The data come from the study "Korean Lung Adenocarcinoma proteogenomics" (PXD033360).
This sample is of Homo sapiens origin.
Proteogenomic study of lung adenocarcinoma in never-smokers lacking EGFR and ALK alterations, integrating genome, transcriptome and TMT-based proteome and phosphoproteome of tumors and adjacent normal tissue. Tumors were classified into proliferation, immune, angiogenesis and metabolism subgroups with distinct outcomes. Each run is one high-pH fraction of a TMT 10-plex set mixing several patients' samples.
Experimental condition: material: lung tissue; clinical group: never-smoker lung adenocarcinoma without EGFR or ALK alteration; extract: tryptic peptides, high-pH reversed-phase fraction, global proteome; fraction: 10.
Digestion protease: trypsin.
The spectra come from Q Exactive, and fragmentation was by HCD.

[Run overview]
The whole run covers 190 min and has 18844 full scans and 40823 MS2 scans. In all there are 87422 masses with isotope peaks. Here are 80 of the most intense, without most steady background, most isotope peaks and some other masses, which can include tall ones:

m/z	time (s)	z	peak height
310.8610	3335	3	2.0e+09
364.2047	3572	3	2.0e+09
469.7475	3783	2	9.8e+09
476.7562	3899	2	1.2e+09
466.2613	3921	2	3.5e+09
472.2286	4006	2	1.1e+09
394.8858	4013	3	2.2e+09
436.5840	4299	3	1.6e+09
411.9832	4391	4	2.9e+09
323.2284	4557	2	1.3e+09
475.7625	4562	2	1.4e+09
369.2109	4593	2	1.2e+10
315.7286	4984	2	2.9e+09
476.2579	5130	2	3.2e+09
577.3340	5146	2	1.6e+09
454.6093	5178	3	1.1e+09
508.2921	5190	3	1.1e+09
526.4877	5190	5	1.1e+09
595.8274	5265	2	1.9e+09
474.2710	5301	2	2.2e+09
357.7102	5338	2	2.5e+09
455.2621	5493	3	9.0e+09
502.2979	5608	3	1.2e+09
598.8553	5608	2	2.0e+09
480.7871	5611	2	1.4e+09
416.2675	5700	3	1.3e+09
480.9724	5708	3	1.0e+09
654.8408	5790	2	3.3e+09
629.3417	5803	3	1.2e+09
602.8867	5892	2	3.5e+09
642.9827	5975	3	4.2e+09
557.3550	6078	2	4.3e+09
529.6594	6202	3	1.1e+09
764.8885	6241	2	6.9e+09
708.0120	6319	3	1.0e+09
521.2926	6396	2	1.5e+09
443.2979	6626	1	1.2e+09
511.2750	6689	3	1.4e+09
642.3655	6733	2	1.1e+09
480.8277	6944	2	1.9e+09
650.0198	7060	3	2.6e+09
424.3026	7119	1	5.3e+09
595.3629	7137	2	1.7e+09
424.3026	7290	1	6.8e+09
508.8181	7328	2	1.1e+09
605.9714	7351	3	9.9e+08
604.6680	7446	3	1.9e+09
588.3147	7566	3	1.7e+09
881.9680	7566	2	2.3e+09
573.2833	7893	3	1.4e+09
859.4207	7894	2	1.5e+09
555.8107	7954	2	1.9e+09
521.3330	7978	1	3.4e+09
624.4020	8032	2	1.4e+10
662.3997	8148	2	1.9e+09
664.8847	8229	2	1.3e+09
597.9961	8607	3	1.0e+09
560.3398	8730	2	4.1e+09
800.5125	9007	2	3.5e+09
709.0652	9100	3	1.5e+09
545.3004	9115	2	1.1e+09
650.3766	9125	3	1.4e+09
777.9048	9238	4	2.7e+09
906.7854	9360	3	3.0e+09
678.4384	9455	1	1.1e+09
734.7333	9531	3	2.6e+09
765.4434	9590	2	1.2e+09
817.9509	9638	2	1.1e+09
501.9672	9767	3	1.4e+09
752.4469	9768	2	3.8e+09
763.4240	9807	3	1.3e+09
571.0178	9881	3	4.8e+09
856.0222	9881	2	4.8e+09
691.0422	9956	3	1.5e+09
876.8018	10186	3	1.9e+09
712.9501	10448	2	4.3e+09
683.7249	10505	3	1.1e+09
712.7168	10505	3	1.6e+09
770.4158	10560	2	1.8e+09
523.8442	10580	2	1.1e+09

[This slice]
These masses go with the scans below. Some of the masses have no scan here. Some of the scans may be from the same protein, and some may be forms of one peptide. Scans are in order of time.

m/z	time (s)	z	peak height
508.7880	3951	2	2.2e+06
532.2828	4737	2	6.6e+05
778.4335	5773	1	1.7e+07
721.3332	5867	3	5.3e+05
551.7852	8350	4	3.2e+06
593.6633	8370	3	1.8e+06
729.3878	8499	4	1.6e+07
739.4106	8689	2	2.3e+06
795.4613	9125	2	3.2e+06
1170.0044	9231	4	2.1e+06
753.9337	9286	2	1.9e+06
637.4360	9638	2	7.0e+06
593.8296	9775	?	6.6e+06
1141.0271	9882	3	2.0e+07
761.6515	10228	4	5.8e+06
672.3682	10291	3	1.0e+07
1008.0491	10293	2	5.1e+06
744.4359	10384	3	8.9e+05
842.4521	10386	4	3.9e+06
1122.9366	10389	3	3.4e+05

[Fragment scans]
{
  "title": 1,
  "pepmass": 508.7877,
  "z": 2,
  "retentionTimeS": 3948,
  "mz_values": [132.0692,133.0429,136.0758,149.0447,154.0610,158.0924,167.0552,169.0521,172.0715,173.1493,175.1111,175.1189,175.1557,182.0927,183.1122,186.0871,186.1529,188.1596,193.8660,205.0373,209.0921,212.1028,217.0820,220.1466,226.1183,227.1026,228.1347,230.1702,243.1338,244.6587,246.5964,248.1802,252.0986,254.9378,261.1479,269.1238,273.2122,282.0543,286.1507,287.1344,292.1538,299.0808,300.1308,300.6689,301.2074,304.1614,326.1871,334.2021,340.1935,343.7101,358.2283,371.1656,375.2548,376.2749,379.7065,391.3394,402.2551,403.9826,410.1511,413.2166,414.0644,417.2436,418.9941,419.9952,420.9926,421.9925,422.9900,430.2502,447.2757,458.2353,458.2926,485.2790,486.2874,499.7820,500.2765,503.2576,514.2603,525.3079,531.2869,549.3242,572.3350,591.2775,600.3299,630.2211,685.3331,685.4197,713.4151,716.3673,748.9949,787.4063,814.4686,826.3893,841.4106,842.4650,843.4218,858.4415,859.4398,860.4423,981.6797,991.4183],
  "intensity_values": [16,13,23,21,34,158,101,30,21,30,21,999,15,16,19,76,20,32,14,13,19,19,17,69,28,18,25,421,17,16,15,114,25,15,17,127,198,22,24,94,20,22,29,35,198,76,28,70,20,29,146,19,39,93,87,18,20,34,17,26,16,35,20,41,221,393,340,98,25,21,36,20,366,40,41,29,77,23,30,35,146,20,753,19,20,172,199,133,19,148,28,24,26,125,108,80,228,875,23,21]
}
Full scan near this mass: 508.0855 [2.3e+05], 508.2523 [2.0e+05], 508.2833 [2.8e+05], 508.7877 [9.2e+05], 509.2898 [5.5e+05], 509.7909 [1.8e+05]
Proposed peptides:
#1 [+229.1629]-AGQNIER [0.99]
Annotated peaks: 158.0924: y1-NH3 | 175.1189: y1 | 186.0871: internal-GQ | 228.1347: internal-NI | 230.1702: cleaved tag | 243.1338: internal-IE | 273.2122: a1 | 286.1507: y2-H2O | 287.1344: y2-NH3 | 300.1308: internal-GQN | 301.2074: b1 | 304.1614: y2 | 358.2283: b2 | 413.2166: internal-GQNI | 417.2436: y3 | 458.2926: a3 | 486.2874: b3 | 499.7820: prec-H2O++ | 500.2765: prec-NH3++ | 514.2603: y4-NH3 | 531.2869: y4 | 572.3350: a4 | 600.3299: b4 | 685.4197: a5 | 713.4151: b5 | 716.3673: y6

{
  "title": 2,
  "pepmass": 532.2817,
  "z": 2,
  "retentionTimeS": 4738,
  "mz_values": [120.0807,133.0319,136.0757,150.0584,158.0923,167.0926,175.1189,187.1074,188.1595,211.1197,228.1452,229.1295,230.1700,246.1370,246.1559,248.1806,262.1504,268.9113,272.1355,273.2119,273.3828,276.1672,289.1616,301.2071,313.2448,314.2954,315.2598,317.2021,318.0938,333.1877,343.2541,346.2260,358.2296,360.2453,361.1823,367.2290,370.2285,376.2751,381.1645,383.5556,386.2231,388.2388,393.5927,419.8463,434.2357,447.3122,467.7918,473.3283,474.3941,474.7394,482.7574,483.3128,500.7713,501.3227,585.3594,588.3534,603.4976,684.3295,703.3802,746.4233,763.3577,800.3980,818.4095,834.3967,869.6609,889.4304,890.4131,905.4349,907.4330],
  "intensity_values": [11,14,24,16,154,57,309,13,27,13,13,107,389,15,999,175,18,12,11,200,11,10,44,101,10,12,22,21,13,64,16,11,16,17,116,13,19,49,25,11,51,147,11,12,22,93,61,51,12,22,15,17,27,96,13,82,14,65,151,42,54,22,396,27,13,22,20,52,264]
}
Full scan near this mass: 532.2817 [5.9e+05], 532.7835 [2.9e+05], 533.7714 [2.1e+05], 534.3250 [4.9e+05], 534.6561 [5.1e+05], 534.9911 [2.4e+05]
Proposed peptides:
#1 [+229.1629]-ASLSDDAR [0.99]
Annotated peaks: 158.0923: y1-NH3 | 175.1189: y1 | 228.1452: y2-H2O | 229.1295: y2-NH3 | 230.1700: cleaved tag | 246.1559: y2 | 273.2119: a1 | 301.2071: b1 | 318.0938: internal-SDD | 360.2453: a2 | 361.1823: y3 | 370.2285: b2-H2O | 388.2388: b2 | 473.3283: a3 | 483.3128: b3-H2O | 501.3227: b3 | 588.3534: b4 | 703.3802: b5 | 763.3577: y7 | 800.3980: b6-H2O | 818.4095: b6

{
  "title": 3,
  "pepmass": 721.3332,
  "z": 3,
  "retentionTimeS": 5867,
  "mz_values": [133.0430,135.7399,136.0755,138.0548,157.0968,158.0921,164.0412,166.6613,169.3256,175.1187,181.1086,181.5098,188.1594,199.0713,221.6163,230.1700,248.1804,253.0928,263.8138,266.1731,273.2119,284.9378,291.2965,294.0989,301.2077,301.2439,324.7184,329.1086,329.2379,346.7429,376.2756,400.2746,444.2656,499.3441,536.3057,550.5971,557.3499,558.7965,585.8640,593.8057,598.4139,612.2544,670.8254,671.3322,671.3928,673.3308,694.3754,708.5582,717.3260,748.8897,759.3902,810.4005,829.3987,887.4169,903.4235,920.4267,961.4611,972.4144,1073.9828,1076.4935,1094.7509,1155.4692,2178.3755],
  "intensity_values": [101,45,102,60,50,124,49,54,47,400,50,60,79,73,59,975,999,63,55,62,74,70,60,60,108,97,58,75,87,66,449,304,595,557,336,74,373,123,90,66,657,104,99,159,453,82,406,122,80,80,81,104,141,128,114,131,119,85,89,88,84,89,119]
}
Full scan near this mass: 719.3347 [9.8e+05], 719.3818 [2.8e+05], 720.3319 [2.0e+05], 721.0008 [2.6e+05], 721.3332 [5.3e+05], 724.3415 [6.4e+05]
Proposed peptides:
#1 [+229.1629]-VDINC[+57.0215]EDM[+15.9949]EDGTC[+57.0215]K[+229.1629] via the M+2 peak [0.90]
Annotated peaks: 133.0430: immonium C(cam) | 230.1700: cleaved tag | 301.2439: a1 | 329.2379: b1 | 376.2756: y1 | 444.2656: b2 | 536.3057: y2 | 557.3499: b3 | 671.3928: b4 | 694.3754: y4 | 920.4267: y6-H2O

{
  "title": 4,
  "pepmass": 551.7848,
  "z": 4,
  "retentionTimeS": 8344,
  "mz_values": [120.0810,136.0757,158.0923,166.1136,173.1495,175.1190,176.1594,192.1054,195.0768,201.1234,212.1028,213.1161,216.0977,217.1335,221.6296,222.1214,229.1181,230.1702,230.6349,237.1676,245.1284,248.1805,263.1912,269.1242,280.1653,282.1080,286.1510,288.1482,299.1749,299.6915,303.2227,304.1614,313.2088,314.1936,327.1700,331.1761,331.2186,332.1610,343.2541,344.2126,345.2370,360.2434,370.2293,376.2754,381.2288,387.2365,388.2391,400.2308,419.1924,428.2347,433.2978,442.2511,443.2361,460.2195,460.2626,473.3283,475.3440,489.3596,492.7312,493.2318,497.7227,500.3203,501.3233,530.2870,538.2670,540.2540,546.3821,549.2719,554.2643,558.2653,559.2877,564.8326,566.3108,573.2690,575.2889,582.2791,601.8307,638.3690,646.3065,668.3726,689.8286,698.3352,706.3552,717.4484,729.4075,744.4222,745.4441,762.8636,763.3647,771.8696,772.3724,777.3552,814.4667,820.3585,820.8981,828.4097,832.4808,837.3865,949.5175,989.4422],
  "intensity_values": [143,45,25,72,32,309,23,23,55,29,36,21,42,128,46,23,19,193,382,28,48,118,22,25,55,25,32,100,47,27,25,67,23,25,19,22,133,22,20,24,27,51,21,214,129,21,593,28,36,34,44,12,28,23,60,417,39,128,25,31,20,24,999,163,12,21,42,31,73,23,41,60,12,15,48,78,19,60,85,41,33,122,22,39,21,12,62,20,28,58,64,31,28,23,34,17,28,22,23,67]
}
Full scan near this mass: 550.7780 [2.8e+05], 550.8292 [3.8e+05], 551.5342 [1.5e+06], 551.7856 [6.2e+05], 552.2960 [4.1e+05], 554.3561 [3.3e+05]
Proposed peptides:
#1 [+229.1629]-TGIPFSQM[+15.9949]IFFDDERR [0.90]
Annotated peaks: 120.0810: immonium F | 158.0923: y1-NH3 | 166.1136: y2++ | 175.1190: y1 | 216.0977: internal-SQ | 217.1335: internal-PF-CO | 221.6296: y3-H2O++ | 222.1214: y3-NH3++ | 230.1702: cleaved tag | 230.6349: y3++ | 245.1284: internal-PF | 286.1510: internal-ER | 288.1482: y4++ | 303.2227: a1 | 313.2088: y2-H2O | 314.1936: y2-NH3 | 331.2186: b1 | 332.1610: internal-PFS | 360.2434: a2 | 370.2293: b2-H2O | 388.2391: b2 | 419.1924: y6++ | 442.2511: y3-H2O | 443.2361: y3-NH3 | 460.2195: internal-PFSQ | 460.2626: y3 | 473.3283: a3 | 492.7312: y7++ | 501.3233: b3 | 549.2719: y8++ | 558.2653: y4-NH3 | 575.2889: y4 | 717.4484: a5 | 745.4441: b5 | 814.4667: b6-H2O | 820.3585: y6-NH3 | 832.4808: b6 | 837.3865: y6

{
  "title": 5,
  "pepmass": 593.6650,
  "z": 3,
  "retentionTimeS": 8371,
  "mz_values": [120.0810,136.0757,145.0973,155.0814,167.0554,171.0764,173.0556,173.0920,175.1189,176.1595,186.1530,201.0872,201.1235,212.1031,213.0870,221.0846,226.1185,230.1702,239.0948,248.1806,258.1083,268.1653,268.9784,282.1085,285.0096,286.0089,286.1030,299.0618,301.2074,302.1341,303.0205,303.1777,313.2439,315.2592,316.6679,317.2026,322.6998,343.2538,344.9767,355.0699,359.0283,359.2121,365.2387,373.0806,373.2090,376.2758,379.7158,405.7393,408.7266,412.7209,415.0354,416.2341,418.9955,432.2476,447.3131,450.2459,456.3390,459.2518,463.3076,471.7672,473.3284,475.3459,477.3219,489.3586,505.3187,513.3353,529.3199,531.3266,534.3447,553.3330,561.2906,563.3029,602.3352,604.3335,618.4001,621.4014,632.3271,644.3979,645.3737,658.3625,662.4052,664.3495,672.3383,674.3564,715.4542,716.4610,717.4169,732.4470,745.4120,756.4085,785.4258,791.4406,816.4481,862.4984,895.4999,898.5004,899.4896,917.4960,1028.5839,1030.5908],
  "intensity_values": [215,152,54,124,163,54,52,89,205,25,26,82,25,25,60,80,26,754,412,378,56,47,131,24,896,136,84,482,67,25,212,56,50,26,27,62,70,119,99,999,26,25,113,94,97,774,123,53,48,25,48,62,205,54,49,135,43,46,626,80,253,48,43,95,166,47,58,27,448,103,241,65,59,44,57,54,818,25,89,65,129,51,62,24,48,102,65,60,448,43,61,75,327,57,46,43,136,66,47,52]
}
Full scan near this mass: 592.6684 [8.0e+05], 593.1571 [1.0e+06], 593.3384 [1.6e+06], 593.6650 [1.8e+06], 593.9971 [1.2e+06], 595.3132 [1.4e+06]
Proposed peptides: no confident match

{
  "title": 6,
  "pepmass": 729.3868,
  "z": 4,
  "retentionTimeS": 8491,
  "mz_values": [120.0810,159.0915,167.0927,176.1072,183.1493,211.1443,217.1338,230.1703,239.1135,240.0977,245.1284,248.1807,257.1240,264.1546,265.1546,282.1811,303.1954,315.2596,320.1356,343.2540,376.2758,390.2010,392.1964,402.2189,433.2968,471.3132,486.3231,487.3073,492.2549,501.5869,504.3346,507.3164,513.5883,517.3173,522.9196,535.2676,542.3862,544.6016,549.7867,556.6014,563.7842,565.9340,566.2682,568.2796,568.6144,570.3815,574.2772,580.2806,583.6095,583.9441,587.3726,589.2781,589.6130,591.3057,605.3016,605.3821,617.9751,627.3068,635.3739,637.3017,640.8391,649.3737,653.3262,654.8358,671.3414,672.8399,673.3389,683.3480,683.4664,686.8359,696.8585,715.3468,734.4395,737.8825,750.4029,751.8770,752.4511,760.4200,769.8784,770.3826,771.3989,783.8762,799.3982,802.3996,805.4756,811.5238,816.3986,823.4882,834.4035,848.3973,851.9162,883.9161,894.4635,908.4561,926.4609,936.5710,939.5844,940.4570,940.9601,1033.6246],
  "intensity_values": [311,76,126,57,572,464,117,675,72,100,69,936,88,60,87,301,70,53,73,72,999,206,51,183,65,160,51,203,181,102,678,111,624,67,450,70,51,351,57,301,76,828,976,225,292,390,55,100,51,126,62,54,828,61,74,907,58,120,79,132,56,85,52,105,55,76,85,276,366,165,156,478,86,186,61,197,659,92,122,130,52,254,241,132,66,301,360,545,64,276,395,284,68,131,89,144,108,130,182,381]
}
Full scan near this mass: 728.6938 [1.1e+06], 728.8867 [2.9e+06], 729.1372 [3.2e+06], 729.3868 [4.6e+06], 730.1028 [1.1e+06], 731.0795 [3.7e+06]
Proposed peptides: unidentified

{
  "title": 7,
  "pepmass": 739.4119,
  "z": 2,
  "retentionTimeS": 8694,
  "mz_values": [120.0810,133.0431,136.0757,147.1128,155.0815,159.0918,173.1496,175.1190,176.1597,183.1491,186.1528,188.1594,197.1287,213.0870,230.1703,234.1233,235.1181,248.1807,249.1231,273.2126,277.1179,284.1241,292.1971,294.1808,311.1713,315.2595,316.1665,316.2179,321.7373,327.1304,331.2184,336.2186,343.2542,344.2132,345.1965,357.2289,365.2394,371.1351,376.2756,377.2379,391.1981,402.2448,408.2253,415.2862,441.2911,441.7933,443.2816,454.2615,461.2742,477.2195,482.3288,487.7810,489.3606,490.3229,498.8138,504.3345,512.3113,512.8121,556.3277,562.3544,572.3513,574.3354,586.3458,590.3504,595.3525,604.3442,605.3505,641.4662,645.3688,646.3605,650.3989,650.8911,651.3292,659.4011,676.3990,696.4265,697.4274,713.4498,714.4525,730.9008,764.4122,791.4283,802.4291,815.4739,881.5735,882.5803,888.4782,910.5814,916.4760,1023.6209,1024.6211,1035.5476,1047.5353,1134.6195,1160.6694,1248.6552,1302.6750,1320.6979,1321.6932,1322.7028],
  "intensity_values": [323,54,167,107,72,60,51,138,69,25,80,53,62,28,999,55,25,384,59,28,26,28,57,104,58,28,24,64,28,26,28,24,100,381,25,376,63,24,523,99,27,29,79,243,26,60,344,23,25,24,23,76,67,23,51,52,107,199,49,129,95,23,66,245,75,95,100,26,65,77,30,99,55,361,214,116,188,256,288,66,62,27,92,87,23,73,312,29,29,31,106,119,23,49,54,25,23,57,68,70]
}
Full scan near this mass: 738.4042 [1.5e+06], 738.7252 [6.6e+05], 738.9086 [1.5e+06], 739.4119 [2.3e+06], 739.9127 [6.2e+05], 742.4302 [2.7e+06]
Proposed peptides:
#1 [+229.1629]-NVFPDNWK[+229.1629] [0.99]
Annotated peaks: 120.0810: immonium F | 159.0918: immonium W | 230.1703: cleaved tag | 316.2179: a1 | 327.1304: internal-PDN | 344.2132: b1 | 376.2756: y1 | 415.2862: a2 | 443.2816: b2 | 562.3544: y2 | 590.3504: b3 | 676.3990: y3 | 730.9008: prec-NH3++ | 791.4283: y4 | 802.4291: b5 | 888.4782: y5 | 916.4760: b6 | 1035.5476: y6 | 1134.6195: y7

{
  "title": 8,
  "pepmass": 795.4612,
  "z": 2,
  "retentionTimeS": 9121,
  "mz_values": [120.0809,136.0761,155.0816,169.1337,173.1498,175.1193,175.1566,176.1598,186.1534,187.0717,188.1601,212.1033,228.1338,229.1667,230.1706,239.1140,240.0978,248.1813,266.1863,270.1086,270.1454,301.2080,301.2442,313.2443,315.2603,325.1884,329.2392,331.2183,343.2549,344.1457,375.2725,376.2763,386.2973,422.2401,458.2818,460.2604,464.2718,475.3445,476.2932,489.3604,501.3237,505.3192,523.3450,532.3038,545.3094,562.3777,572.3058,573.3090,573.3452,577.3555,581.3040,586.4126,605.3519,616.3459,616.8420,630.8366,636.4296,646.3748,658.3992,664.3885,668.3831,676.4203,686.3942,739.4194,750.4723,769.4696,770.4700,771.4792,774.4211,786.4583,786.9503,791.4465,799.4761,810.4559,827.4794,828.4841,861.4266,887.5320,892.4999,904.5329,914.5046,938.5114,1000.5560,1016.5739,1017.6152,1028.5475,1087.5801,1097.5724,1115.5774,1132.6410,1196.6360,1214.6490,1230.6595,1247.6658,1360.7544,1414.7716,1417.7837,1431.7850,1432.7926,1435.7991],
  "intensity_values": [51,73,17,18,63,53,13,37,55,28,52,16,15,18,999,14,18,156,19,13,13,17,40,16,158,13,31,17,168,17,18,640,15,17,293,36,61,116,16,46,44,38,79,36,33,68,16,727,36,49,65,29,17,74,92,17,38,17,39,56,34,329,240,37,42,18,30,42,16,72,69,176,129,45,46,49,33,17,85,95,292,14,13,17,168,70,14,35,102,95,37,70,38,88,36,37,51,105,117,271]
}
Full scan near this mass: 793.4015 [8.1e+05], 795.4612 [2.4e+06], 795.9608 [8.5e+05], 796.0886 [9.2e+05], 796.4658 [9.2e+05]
Proposed peptides:
#1 [+229.1629]-IDDLIDNSVK[+229.1629] [0.99]
Annotated peaks: 230.1706: cleaved tag | 315.2603: a1 | 343.2549: b1 | 344.1457: internal-DDL | 376.2763: y1 | 458.2818: b2 | 475.3445: y2 | 545.3094: a3 | 562.3777: y3 | 573.3090: b3 | 658.3992: a4 | 668.3831: b4-H2O | 676.4203: y4 | 686.3942: b4 | 771.4792: a5 | 774.4211: y5-NH3 | 786.4583: prec-H2O++ | 786.9503: prec-NH3++ | 791.4465: y5 | 799.4761: b5 | 904.5329: y6 | 914.5046: b6 | 1000.5560: a7 | 1017.6152: y7 | 1028.5475: b7 | 1087.5801: a8 | 1097.5724: b8-H2O | 1115.5774: b8 | 1132.6410: y8 | 1196.6360: b9-H2O | 1214.6490: b9 | 1247.6658: y9

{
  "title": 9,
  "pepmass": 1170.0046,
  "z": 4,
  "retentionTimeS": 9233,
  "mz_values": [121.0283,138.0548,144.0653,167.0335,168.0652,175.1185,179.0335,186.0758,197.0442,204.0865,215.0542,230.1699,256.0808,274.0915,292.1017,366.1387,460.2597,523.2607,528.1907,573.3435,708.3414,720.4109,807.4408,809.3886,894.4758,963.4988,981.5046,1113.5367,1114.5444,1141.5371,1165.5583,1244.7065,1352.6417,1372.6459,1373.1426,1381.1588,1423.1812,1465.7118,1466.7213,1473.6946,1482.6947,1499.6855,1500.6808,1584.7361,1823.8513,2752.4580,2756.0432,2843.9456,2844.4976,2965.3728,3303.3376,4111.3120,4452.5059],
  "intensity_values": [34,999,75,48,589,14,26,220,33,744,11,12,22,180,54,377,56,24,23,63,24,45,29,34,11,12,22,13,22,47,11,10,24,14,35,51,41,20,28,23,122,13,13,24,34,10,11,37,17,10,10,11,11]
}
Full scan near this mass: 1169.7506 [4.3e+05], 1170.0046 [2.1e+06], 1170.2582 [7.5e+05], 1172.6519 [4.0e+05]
Proposed peptides:
#1 [+229.1629]-TELFSSSC[+57.0215]PGGIMLN[+1913.6770]ETGQGYQR via the M+2 peak [0.90]
Annotated peaks: 138.0548: ox HexNAc fragment | 144.0653: ox HexNAc fragment | 168.0652: ox HexNAc-2H2O | 175.1185: y1 | 186.0758: ox HexNAc-H2O | 204.0865: ox HexNAc | 230.1699: cleaved tag | 274.0915: ox NeuAc-H2O | 292.1017: ox NeuAc | 366.1387: ox HexHexNAc | 460.2597: b2 | 523.2607: y4 | 528.1907: ox Hex2HexNAc | 573.3435: b3 | 708.3414: y6 | 720.4109: b4 | 807.4408: b5 | 809.3886: y7 | 894.4758: b6 | 963.4988: b7-H2O | 981.5046: b7 | 1113.5367: a8 | 1114.5444: a8 isotope | 1141.5371: b8 | 1165.5583: y10 | 1352.6417: b11 | 1381.1588: Y0++ | 1465.7118: b12 | 1466.7213: b12 isotope | 1482.6947: Y1++

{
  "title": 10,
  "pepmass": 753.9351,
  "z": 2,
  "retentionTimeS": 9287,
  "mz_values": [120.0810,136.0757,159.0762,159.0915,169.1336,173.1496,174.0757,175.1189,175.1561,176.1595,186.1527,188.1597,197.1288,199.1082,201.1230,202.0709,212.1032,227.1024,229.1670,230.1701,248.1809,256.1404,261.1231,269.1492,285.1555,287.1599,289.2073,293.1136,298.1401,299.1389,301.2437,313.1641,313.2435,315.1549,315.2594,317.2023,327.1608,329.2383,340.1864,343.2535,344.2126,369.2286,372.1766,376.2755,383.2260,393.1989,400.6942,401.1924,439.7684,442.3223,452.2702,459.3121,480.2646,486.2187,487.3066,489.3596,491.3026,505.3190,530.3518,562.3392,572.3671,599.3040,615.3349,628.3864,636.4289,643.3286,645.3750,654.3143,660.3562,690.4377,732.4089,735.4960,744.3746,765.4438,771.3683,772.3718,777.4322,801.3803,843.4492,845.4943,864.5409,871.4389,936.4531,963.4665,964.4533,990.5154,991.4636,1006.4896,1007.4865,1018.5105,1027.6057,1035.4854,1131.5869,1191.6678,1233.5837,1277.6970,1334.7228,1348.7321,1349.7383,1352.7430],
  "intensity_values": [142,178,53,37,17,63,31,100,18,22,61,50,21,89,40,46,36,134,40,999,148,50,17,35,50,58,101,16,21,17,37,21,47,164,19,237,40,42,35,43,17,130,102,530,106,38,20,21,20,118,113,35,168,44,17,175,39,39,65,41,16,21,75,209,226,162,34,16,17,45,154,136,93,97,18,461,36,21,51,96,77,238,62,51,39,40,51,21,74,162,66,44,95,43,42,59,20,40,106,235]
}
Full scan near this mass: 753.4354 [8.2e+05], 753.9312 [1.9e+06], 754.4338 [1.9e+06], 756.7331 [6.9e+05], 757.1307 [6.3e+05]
Proposed peptides:
#1 [+229.1629]-SYYEVFLK[+229.1629] [0.99]
Annotated peaks: 120.0810: immonium F | 136.0757: immonium Y | 230.1701: cleaved tag | 289.2073: a1 | 317.2023: b1 | 376.2755: y1 | 452.2702: a2 | 480.2646: b2 | 489.3596: y2 | 615.3349: a3 | 636.4289: y3 | 643.3286: b3 | 735.4960: y4 | 744.3746: a4 | 772.3718: b4 | 843.4492: a5 | 864.5409: y5 | 871.4389: b5 | 990.5154: a6 | 1018.5105: b6 | 1027.6057: y6 | 1131.5869: b7

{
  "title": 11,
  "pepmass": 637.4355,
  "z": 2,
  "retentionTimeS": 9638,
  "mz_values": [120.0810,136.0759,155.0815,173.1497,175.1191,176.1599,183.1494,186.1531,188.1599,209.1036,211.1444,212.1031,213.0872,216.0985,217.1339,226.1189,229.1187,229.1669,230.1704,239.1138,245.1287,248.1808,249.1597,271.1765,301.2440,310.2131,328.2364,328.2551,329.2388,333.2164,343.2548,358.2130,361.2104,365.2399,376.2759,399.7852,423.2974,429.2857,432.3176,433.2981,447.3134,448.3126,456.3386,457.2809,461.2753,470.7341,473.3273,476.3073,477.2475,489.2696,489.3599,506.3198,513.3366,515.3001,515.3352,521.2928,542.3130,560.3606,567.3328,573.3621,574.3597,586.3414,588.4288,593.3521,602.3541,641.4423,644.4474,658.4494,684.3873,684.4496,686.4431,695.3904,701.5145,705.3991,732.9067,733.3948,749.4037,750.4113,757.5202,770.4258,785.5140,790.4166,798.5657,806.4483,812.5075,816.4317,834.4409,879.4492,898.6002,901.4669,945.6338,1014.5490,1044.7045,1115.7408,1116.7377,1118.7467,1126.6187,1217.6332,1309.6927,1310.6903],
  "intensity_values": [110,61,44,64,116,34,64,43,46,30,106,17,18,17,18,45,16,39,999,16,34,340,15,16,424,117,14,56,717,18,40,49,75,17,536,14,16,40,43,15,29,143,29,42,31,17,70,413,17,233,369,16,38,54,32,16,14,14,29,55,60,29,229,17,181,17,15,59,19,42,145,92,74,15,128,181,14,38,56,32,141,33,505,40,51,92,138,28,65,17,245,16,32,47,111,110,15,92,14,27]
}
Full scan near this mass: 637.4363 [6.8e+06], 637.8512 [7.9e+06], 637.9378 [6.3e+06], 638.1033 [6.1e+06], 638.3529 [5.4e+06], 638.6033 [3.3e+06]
Proposed peptides:
#1 [+229.1629]-VFPLVIK[+229.1629] [0.99]
Annotated peaks: 120.0810: immonium F | 183.1494: internal-PL-CO | 211.1444: internal-PL | 217.1339: internal-FP-CO | 230.1704: cleaved tag | 245.1287: internal-FP | 301.2440: a1 | 310.2131: internal-PLV | 329.2388: b1 | 358.2130: internal-FPL | 376.2759: y1 | 399.7852: y5++ | 423.2974: internal-PLVI | 448.3126: a2 | 457.2809: internal-FPLV | 476.3073: b2 | 489.3599: y2 | 573.3621: b3 | 588.4288: y3 | 658.4494: a4 | 686.4431: b4 | 701.5145: y4 | 757.5202: a5 | 785.5140: b5 | 798.5657: y5 | 898.6002: b6 | 945.6338: y6

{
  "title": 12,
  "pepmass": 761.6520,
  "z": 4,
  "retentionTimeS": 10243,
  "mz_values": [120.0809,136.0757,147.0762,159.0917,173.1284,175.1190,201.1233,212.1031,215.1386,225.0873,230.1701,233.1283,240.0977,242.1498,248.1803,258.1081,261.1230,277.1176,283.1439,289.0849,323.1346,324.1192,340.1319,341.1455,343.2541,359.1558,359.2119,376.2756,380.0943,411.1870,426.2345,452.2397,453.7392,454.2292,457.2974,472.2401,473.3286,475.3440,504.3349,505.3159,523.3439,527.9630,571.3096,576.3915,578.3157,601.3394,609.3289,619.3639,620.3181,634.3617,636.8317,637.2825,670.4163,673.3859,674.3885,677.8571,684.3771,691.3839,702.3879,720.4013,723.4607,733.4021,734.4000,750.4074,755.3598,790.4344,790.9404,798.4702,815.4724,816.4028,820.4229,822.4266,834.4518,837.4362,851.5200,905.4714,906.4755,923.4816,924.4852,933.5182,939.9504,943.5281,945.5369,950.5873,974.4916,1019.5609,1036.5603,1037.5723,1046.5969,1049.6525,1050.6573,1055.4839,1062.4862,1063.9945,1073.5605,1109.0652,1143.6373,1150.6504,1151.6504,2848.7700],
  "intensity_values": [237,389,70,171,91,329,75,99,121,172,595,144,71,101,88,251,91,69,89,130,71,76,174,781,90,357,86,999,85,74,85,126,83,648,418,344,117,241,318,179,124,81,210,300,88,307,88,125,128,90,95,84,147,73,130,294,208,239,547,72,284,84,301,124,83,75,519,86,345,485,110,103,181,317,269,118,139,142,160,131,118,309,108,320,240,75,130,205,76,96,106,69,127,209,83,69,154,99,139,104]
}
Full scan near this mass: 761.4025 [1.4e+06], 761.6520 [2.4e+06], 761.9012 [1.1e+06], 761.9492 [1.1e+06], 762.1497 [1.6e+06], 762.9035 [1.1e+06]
Proposed peptides:
#1 [+229.1629]-ELETLQQTVEELQAQVHSMDGAK[+229.1629] via the M+1 peak [0.98]
Annotated peaks: 230.1701: cleaved tag | 359.2119: b1 | 376.2756: y1 | 472.2401: internal-ETLQ | 504.3349: y3 | 601.3394: b3 | 619.3639: y4 | 636.8317: y10++ | 674.3885: a4 | 684.3771: b4-H2O | 702.3879: b4 | 750.4074: y5 | 815.4724: b5 | 837.4362: y6 | 943.5281: b6 | 974.4916: y7 | 1073.5605: y8

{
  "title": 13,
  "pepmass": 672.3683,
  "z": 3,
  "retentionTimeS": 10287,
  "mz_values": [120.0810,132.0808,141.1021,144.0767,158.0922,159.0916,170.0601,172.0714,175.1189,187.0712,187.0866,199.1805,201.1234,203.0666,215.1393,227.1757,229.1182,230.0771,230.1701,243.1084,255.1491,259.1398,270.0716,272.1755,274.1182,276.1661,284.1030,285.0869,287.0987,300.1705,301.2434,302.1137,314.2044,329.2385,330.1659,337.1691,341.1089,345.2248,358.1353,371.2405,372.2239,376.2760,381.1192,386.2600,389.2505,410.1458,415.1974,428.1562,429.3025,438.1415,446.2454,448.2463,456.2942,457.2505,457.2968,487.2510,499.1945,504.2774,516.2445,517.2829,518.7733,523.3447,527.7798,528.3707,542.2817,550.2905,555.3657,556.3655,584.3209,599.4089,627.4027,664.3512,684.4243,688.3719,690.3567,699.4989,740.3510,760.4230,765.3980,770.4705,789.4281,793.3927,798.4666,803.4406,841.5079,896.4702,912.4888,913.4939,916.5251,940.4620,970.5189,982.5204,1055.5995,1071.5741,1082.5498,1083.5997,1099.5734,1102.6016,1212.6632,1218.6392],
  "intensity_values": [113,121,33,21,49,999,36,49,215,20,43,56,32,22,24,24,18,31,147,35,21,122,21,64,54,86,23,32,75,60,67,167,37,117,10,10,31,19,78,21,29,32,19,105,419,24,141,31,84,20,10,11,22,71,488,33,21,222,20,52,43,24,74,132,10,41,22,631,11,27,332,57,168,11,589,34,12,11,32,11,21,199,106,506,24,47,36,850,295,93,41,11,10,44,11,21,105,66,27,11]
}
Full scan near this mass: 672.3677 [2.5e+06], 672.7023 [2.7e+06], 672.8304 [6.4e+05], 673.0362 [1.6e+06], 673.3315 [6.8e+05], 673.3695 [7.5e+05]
Proposed peptides:
#1 [+229.1629]-VGAVAGNDWLIWDITR [0.99]
Annotated peaks: 144.0767: internal-GN-CO | 158.0922: y1-NH3 | 159.0916: immonium W | 172.0714: internal-GN | 175.1189: y1 | 199.1805: internal-LI-CO | 201.1234: internal-DI-CO | 215.1393: internal-IT | 227.1757: internal-LI | 229.1182: internal-DI | 230.0771: internal-ND | 230.1701: cleaved tag | 243.1084: internal-AGN | 259.1398: y2-NH3 | 272.1755: internal-WL-CO | 274.1182: internal-DW-CO | 276.1661: y2 | 287.0987: internal-GND | 300.1705: internal-WL | 301.2434: a1 | 302.1137: internal-DW | 329.2385: b1 | 330.1659: internal-DIT | 337.1691: y5-NH3++ | 358.1353: internal-AGND | 371.2405: y3-H2O | 372.2239: y3-NH3 | 386.2600: b2 | 389.2505: y3 | 415.1974: internal-DWL | 429.3025: a3 | 457.2968: b3 | 487.2510: y4-NH3 | 504.2774: y4 | 516.2445: internal-WDIT | 528.3707: a4 | 556.3655: b4 | 599.4089: a5 | 627.4027: b5 | 684.4243: b6 | 690.3567: y5 | 770.4705: a7 | 798.4666: b7 | 803.4406: y6 | 896.4702: b8-NH3 | 913.4939: b8 | 916.5251: y7 | 1071.5741: a9 | 1082.5498: b9-NH3 | 1099.5734: b9 | 1102.6016: y8 | 1212.6632: b10

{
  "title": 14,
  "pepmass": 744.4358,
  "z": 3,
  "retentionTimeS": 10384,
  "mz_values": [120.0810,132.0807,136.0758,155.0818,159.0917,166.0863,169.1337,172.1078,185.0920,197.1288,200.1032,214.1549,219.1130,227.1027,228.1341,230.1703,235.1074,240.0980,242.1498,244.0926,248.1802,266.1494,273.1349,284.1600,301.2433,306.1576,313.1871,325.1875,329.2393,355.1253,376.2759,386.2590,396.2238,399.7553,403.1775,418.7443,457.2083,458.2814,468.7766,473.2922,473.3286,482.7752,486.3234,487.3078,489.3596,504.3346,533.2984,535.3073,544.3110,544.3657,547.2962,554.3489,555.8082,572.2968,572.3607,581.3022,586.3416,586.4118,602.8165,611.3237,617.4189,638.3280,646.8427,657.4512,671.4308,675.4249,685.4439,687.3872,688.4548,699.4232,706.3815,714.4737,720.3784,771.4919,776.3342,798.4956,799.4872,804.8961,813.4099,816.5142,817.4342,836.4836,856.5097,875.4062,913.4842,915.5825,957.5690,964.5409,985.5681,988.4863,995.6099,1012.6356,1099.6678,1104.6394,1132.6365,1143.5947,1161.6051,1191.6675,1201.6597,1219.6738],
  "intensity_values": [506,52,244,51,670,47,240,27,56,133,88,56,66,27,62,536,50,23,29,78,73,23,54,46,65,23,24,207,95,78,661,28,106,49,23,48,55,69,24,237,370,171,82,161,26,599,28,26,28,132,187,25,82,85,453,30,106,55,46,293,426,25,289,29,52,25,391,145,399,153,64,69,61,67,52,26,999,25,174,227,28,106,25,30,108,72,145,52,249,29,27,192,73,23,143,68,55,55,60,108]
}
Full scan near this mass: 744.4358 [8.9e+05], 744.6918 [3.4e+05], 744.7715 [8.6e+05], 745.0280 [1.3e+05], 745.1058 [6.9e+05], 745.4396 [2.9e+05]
Proposed peptides:
#1 [+229.1629]-VGSVLNWFSPVQALQK[+229.1629] [0.99]
Annotated peaks: 120.0810: immonium F | 159.0917: immonium W | 169.1337: internal-PV-CO | 172.1078: internal-QA-CO | 185.0920: internal-SP | 197.1288: internal-PV | 200.1032: internal-QA | 214.1549: internal-LQ-CO | 228.1341: internal-LN | 230.1703: cleaved tag | 235.1074: internal-FS | 242.1498: internal-LQ | 266.1494: internal-SPV-H2O | 284.1600: internal-SPV | 301.2433: a1 | 313.1871: internal-QAL | 325.1875: internal-PVQ | 329.2393: b1 | 376.2759: y1 | 386.2590: b2 | 396.2238: internal-PVQA | 473.2922: b3 | 486.3234: y2-H2O | 487.3078: y2-NH3 | 504.3346: y2 | 544.3657: a4 | 554.3489: b4-H2O | 572.3607: b4 | 617.4189: y3 | 657.4512: a5 | 671.4308: y4-NH3 | 685.4439: b5 | 688.4548: y4 | 771.4919: a6 | 799.4872: b6 | 816.5142: y5 | 915.5825: y6 | 957.5690: a7 | 985.5681: b7 | 995.6099: y7-NH3 | 1012.6356: y7 | 1099.6678: y8 | 1104.6394: a8 | 1132.6365: b8 | 1191.6675: a9 | 1201.6597: b9-H2O | 1219.6738: b9

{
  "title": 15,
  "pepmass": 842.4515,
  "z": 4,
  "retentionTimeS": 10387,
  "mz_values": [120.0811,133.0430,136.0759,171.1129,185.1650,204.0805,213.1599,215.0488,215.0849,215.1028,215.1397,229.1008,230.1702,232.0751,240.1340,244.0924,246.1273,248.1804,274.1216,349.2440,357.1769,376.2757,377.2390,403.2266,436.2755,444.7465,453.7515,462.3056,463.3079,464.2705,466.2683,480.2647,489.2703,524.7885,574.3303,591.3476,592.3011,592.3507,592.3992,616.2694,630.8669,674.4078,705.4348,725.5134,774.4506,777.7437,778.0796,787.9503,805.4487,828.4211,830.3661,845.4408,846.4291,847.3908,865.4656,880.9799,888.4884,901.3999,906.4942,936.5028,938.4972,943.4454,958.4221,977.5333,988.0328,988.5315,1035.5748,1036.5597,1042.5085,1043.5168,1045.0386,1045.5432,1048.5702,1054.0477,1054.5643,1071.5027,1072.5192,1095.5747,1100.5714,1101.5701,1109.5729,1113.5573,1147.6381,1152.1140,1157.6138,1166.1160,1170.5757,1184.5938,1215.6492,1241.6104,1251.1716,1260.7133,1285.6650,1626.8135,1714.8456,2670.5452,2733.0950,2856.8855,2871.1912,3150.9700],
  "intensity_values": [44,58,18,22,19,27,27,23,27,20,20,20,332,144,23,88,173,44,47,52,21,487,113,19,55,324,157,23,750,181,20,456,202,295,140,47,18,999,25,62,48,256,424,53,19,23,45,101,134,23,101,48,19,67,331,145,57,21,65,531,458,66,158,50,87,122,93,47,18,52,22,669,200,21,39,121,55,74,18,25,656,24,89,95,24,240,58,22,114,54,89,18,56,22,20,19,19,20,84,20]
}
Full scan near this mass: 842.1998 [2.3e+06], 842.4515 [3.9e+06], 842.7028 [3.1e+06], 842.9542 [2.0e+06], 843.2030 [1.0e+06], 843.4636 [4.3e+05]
Proposed peptides:
#1 [+229.1629]-FSPLMTAAVLGTRGEDVDQLVAC[+57.0215]IESK[+229.1629] via the M+1 peak [0.99]
Annotated peaks: 120.0811: immonium F | 133.0430: immonium C(cam) | 171.1129: internal-AV | 185.1650: internal-VL-CO | 204.0805: internal-AC[+57.0215]-CO | 213.1599: internal-VL | 215.1028: internal-DV | 230.1702: cleaved tag | 232.0751: internal-AC[+57.0215] | 244.0924: internal-DQ | 246.1273: internal-C[+57.0215]I-CO | 274.1216: internal-C[+57.0215]I | 349.2440: a1 | 357.1769: internal-DQL | 376.2757: y1 | 377.2390: b1 | 436.2755: a2 | 463.3079: y2 | 464.2705: b2 | 592.3507: y3 | 674.4078: b4 | 705.4348: y4 | 787.9503: b13++ | 805.4487: b5 | 865.4656: y5 | 880.9799: b15++ | 888.4884: b6-H2O | 906.4942: b6 | 936.5028: y6 | 938.4972: b16++ | 977.5333: b7 | 988.0328: b17++ | 988.5315: b17++ isotope | 1035.5748: y7 | 1045.5432: b18++ | 1048.5702: b8 | 1100.5714: b19-H2O++ | 1101.5701: y18-NH3++ | 1109.5729: b19++ | 1147.6381: b9 | 1166.1160: b20++ | 1215.6492: b21++ | 1251.1716: b22++ | 1260.7133: b10

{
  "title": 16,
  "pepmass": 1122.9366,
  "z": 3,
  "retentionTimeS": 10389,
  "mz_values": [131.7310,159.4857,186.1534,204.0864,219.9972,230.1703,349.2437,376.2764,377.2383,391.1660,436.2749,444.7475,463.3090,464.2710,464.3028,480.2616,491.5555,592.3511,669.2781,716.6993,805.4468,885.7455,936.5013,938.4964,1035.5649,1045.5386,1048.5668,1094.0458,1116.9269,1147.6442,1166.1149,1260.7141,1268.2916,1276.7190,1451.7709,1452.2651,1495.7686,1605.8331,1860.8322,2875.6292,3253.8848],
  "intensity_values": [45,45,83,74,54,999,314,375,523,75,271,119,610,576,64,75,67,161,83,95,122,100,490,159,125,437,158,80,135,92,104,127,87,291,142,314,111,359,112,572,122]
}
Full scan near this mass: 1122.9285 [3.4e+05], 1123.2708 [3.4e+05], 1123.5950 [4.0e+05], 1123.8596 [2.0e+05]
Proposed peptides:
#1 [+229.1629]-FSPLMTAAVLGTRGEDVDQLVAC[+57.0215]IESK[+229.1629] via the M+1 peak [0.99]
Annotated peaks: 230.1703: cleaved tag | 349.2437: a1 | 376.2764: y1 | 377.2383: b1 | 436.2749: a2 | 463.3090: y2 | 464.2710: b2 | 592.3511: y3 | 805.4468: b5 | 936.5013: y6 | 938.4964: b16++ | 1035.5649: y7 | 1045.5386: b18++ | 1048.5668: b8 | 1116.9269: prec-NH3+++ | 1147.6442: b9 | 1166.1149: b20++ | 1260.7141: b10 | 1276.7190: y9 | 1451.7709: y25++ | 1452.2651: b25++ | 1495.7686: b26++ | 1605.8331: y12

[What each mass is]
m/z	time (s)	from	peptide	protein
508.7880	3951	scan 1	[+229.1629]-AGQNIER	FLNC
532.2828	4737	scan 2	[+229.1629]-ASLSDDAR	FLNC
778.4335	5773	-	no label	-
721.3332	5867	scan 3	[+229.1629]-VDINC[+57.0215]EDM[+15.9949]EDGTC[+57.0215]K[+229.1629] via the M+2 peak	FLNC
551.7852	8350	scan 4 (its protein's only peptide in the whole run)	[+229.1629]-TGIPFSQM[+15.9949]IFFDDERR	MDP1 (rests on one peptide)
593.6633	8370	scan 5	no label	-
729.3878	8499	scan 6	no label	-
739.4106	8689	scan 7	[+229.1629]-NVFPDNWK[+229.1629]	STK3
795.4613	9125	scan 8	[+229.1629]-IDDLIDNSVK[+229.1629]	CADPS2
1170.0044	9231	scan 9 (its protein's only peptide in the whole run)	[+229.1629]-TELFSSSC[+57.0215]PGGIMLN[+1913.6770]ETGQGYQR via the M+2 peak	APOM (rests on one peptide)
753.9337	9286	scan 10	[+229.1629]-SYYEVFLK[+229.1629]	CADPS2 (or a close relative)
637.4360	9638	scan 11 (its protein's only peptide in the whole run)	[+229.1629]-VFPLVIK[+229.1629]	ITGA8 (rests on one peptide)
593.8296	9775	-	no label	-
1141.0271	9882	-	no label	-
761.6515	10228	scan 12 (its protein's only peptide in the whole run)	[+229.1629]-ELETLQQTVEELQAQVHSMDGAK[+229.1629] via the M+1 peak	GRIPAP1 (rests on one peptide)
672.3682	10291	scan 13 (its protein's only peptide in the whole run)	[+229.1629]-VGAVAGNDWLIWDITR	NUP37 (rests on one peptide)
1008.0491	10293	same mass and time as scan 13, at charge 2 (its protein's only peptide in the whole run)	[+229.1629]-VGAVAGNDWLIWDITR	NUP37 (rests on one peptide)
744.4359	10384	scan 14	[+229.1629]-VGSVLNWFSPVQALQK[+229.1629]	PDXDC1
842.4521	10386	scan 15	[+229.1629]-FSPLMTAAVLGTRGEDVDQLVAC[+57.0215]IESK[+229.1629] via the M+1 peak	PDXDC1
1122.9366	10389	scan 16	[+229.1629]-FSPLMTAAVLGTRGEDVDQLVAC[+57.0215]IESK[+229.1629] via the M+1 peak	PDXDC1

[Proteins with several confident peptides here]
- Scans 1, 2 and 3: 3 peptides of Filamin-C (FLNC, Q14315). These scans cover residues 355-361, 2084-2097 and 2402-2409 of its 2725 residues.
- Scans 8 and 10: 2 peptides of Calcium-dependent secretion activator 2 (CADPS2, Q86UW7). These scans cover residues 148-155 and 1111-1120 of its 1296 residues. 1 of the peptides could also come from a close relative.
- Scans 14, 15 and 16: 2 peptides of Pyridoxal-dependent decarboxylase domain-containing protein 1 (PDXDC1, Q6P996). These scans cover residues 459-485 and 644-659 of its 788 residues.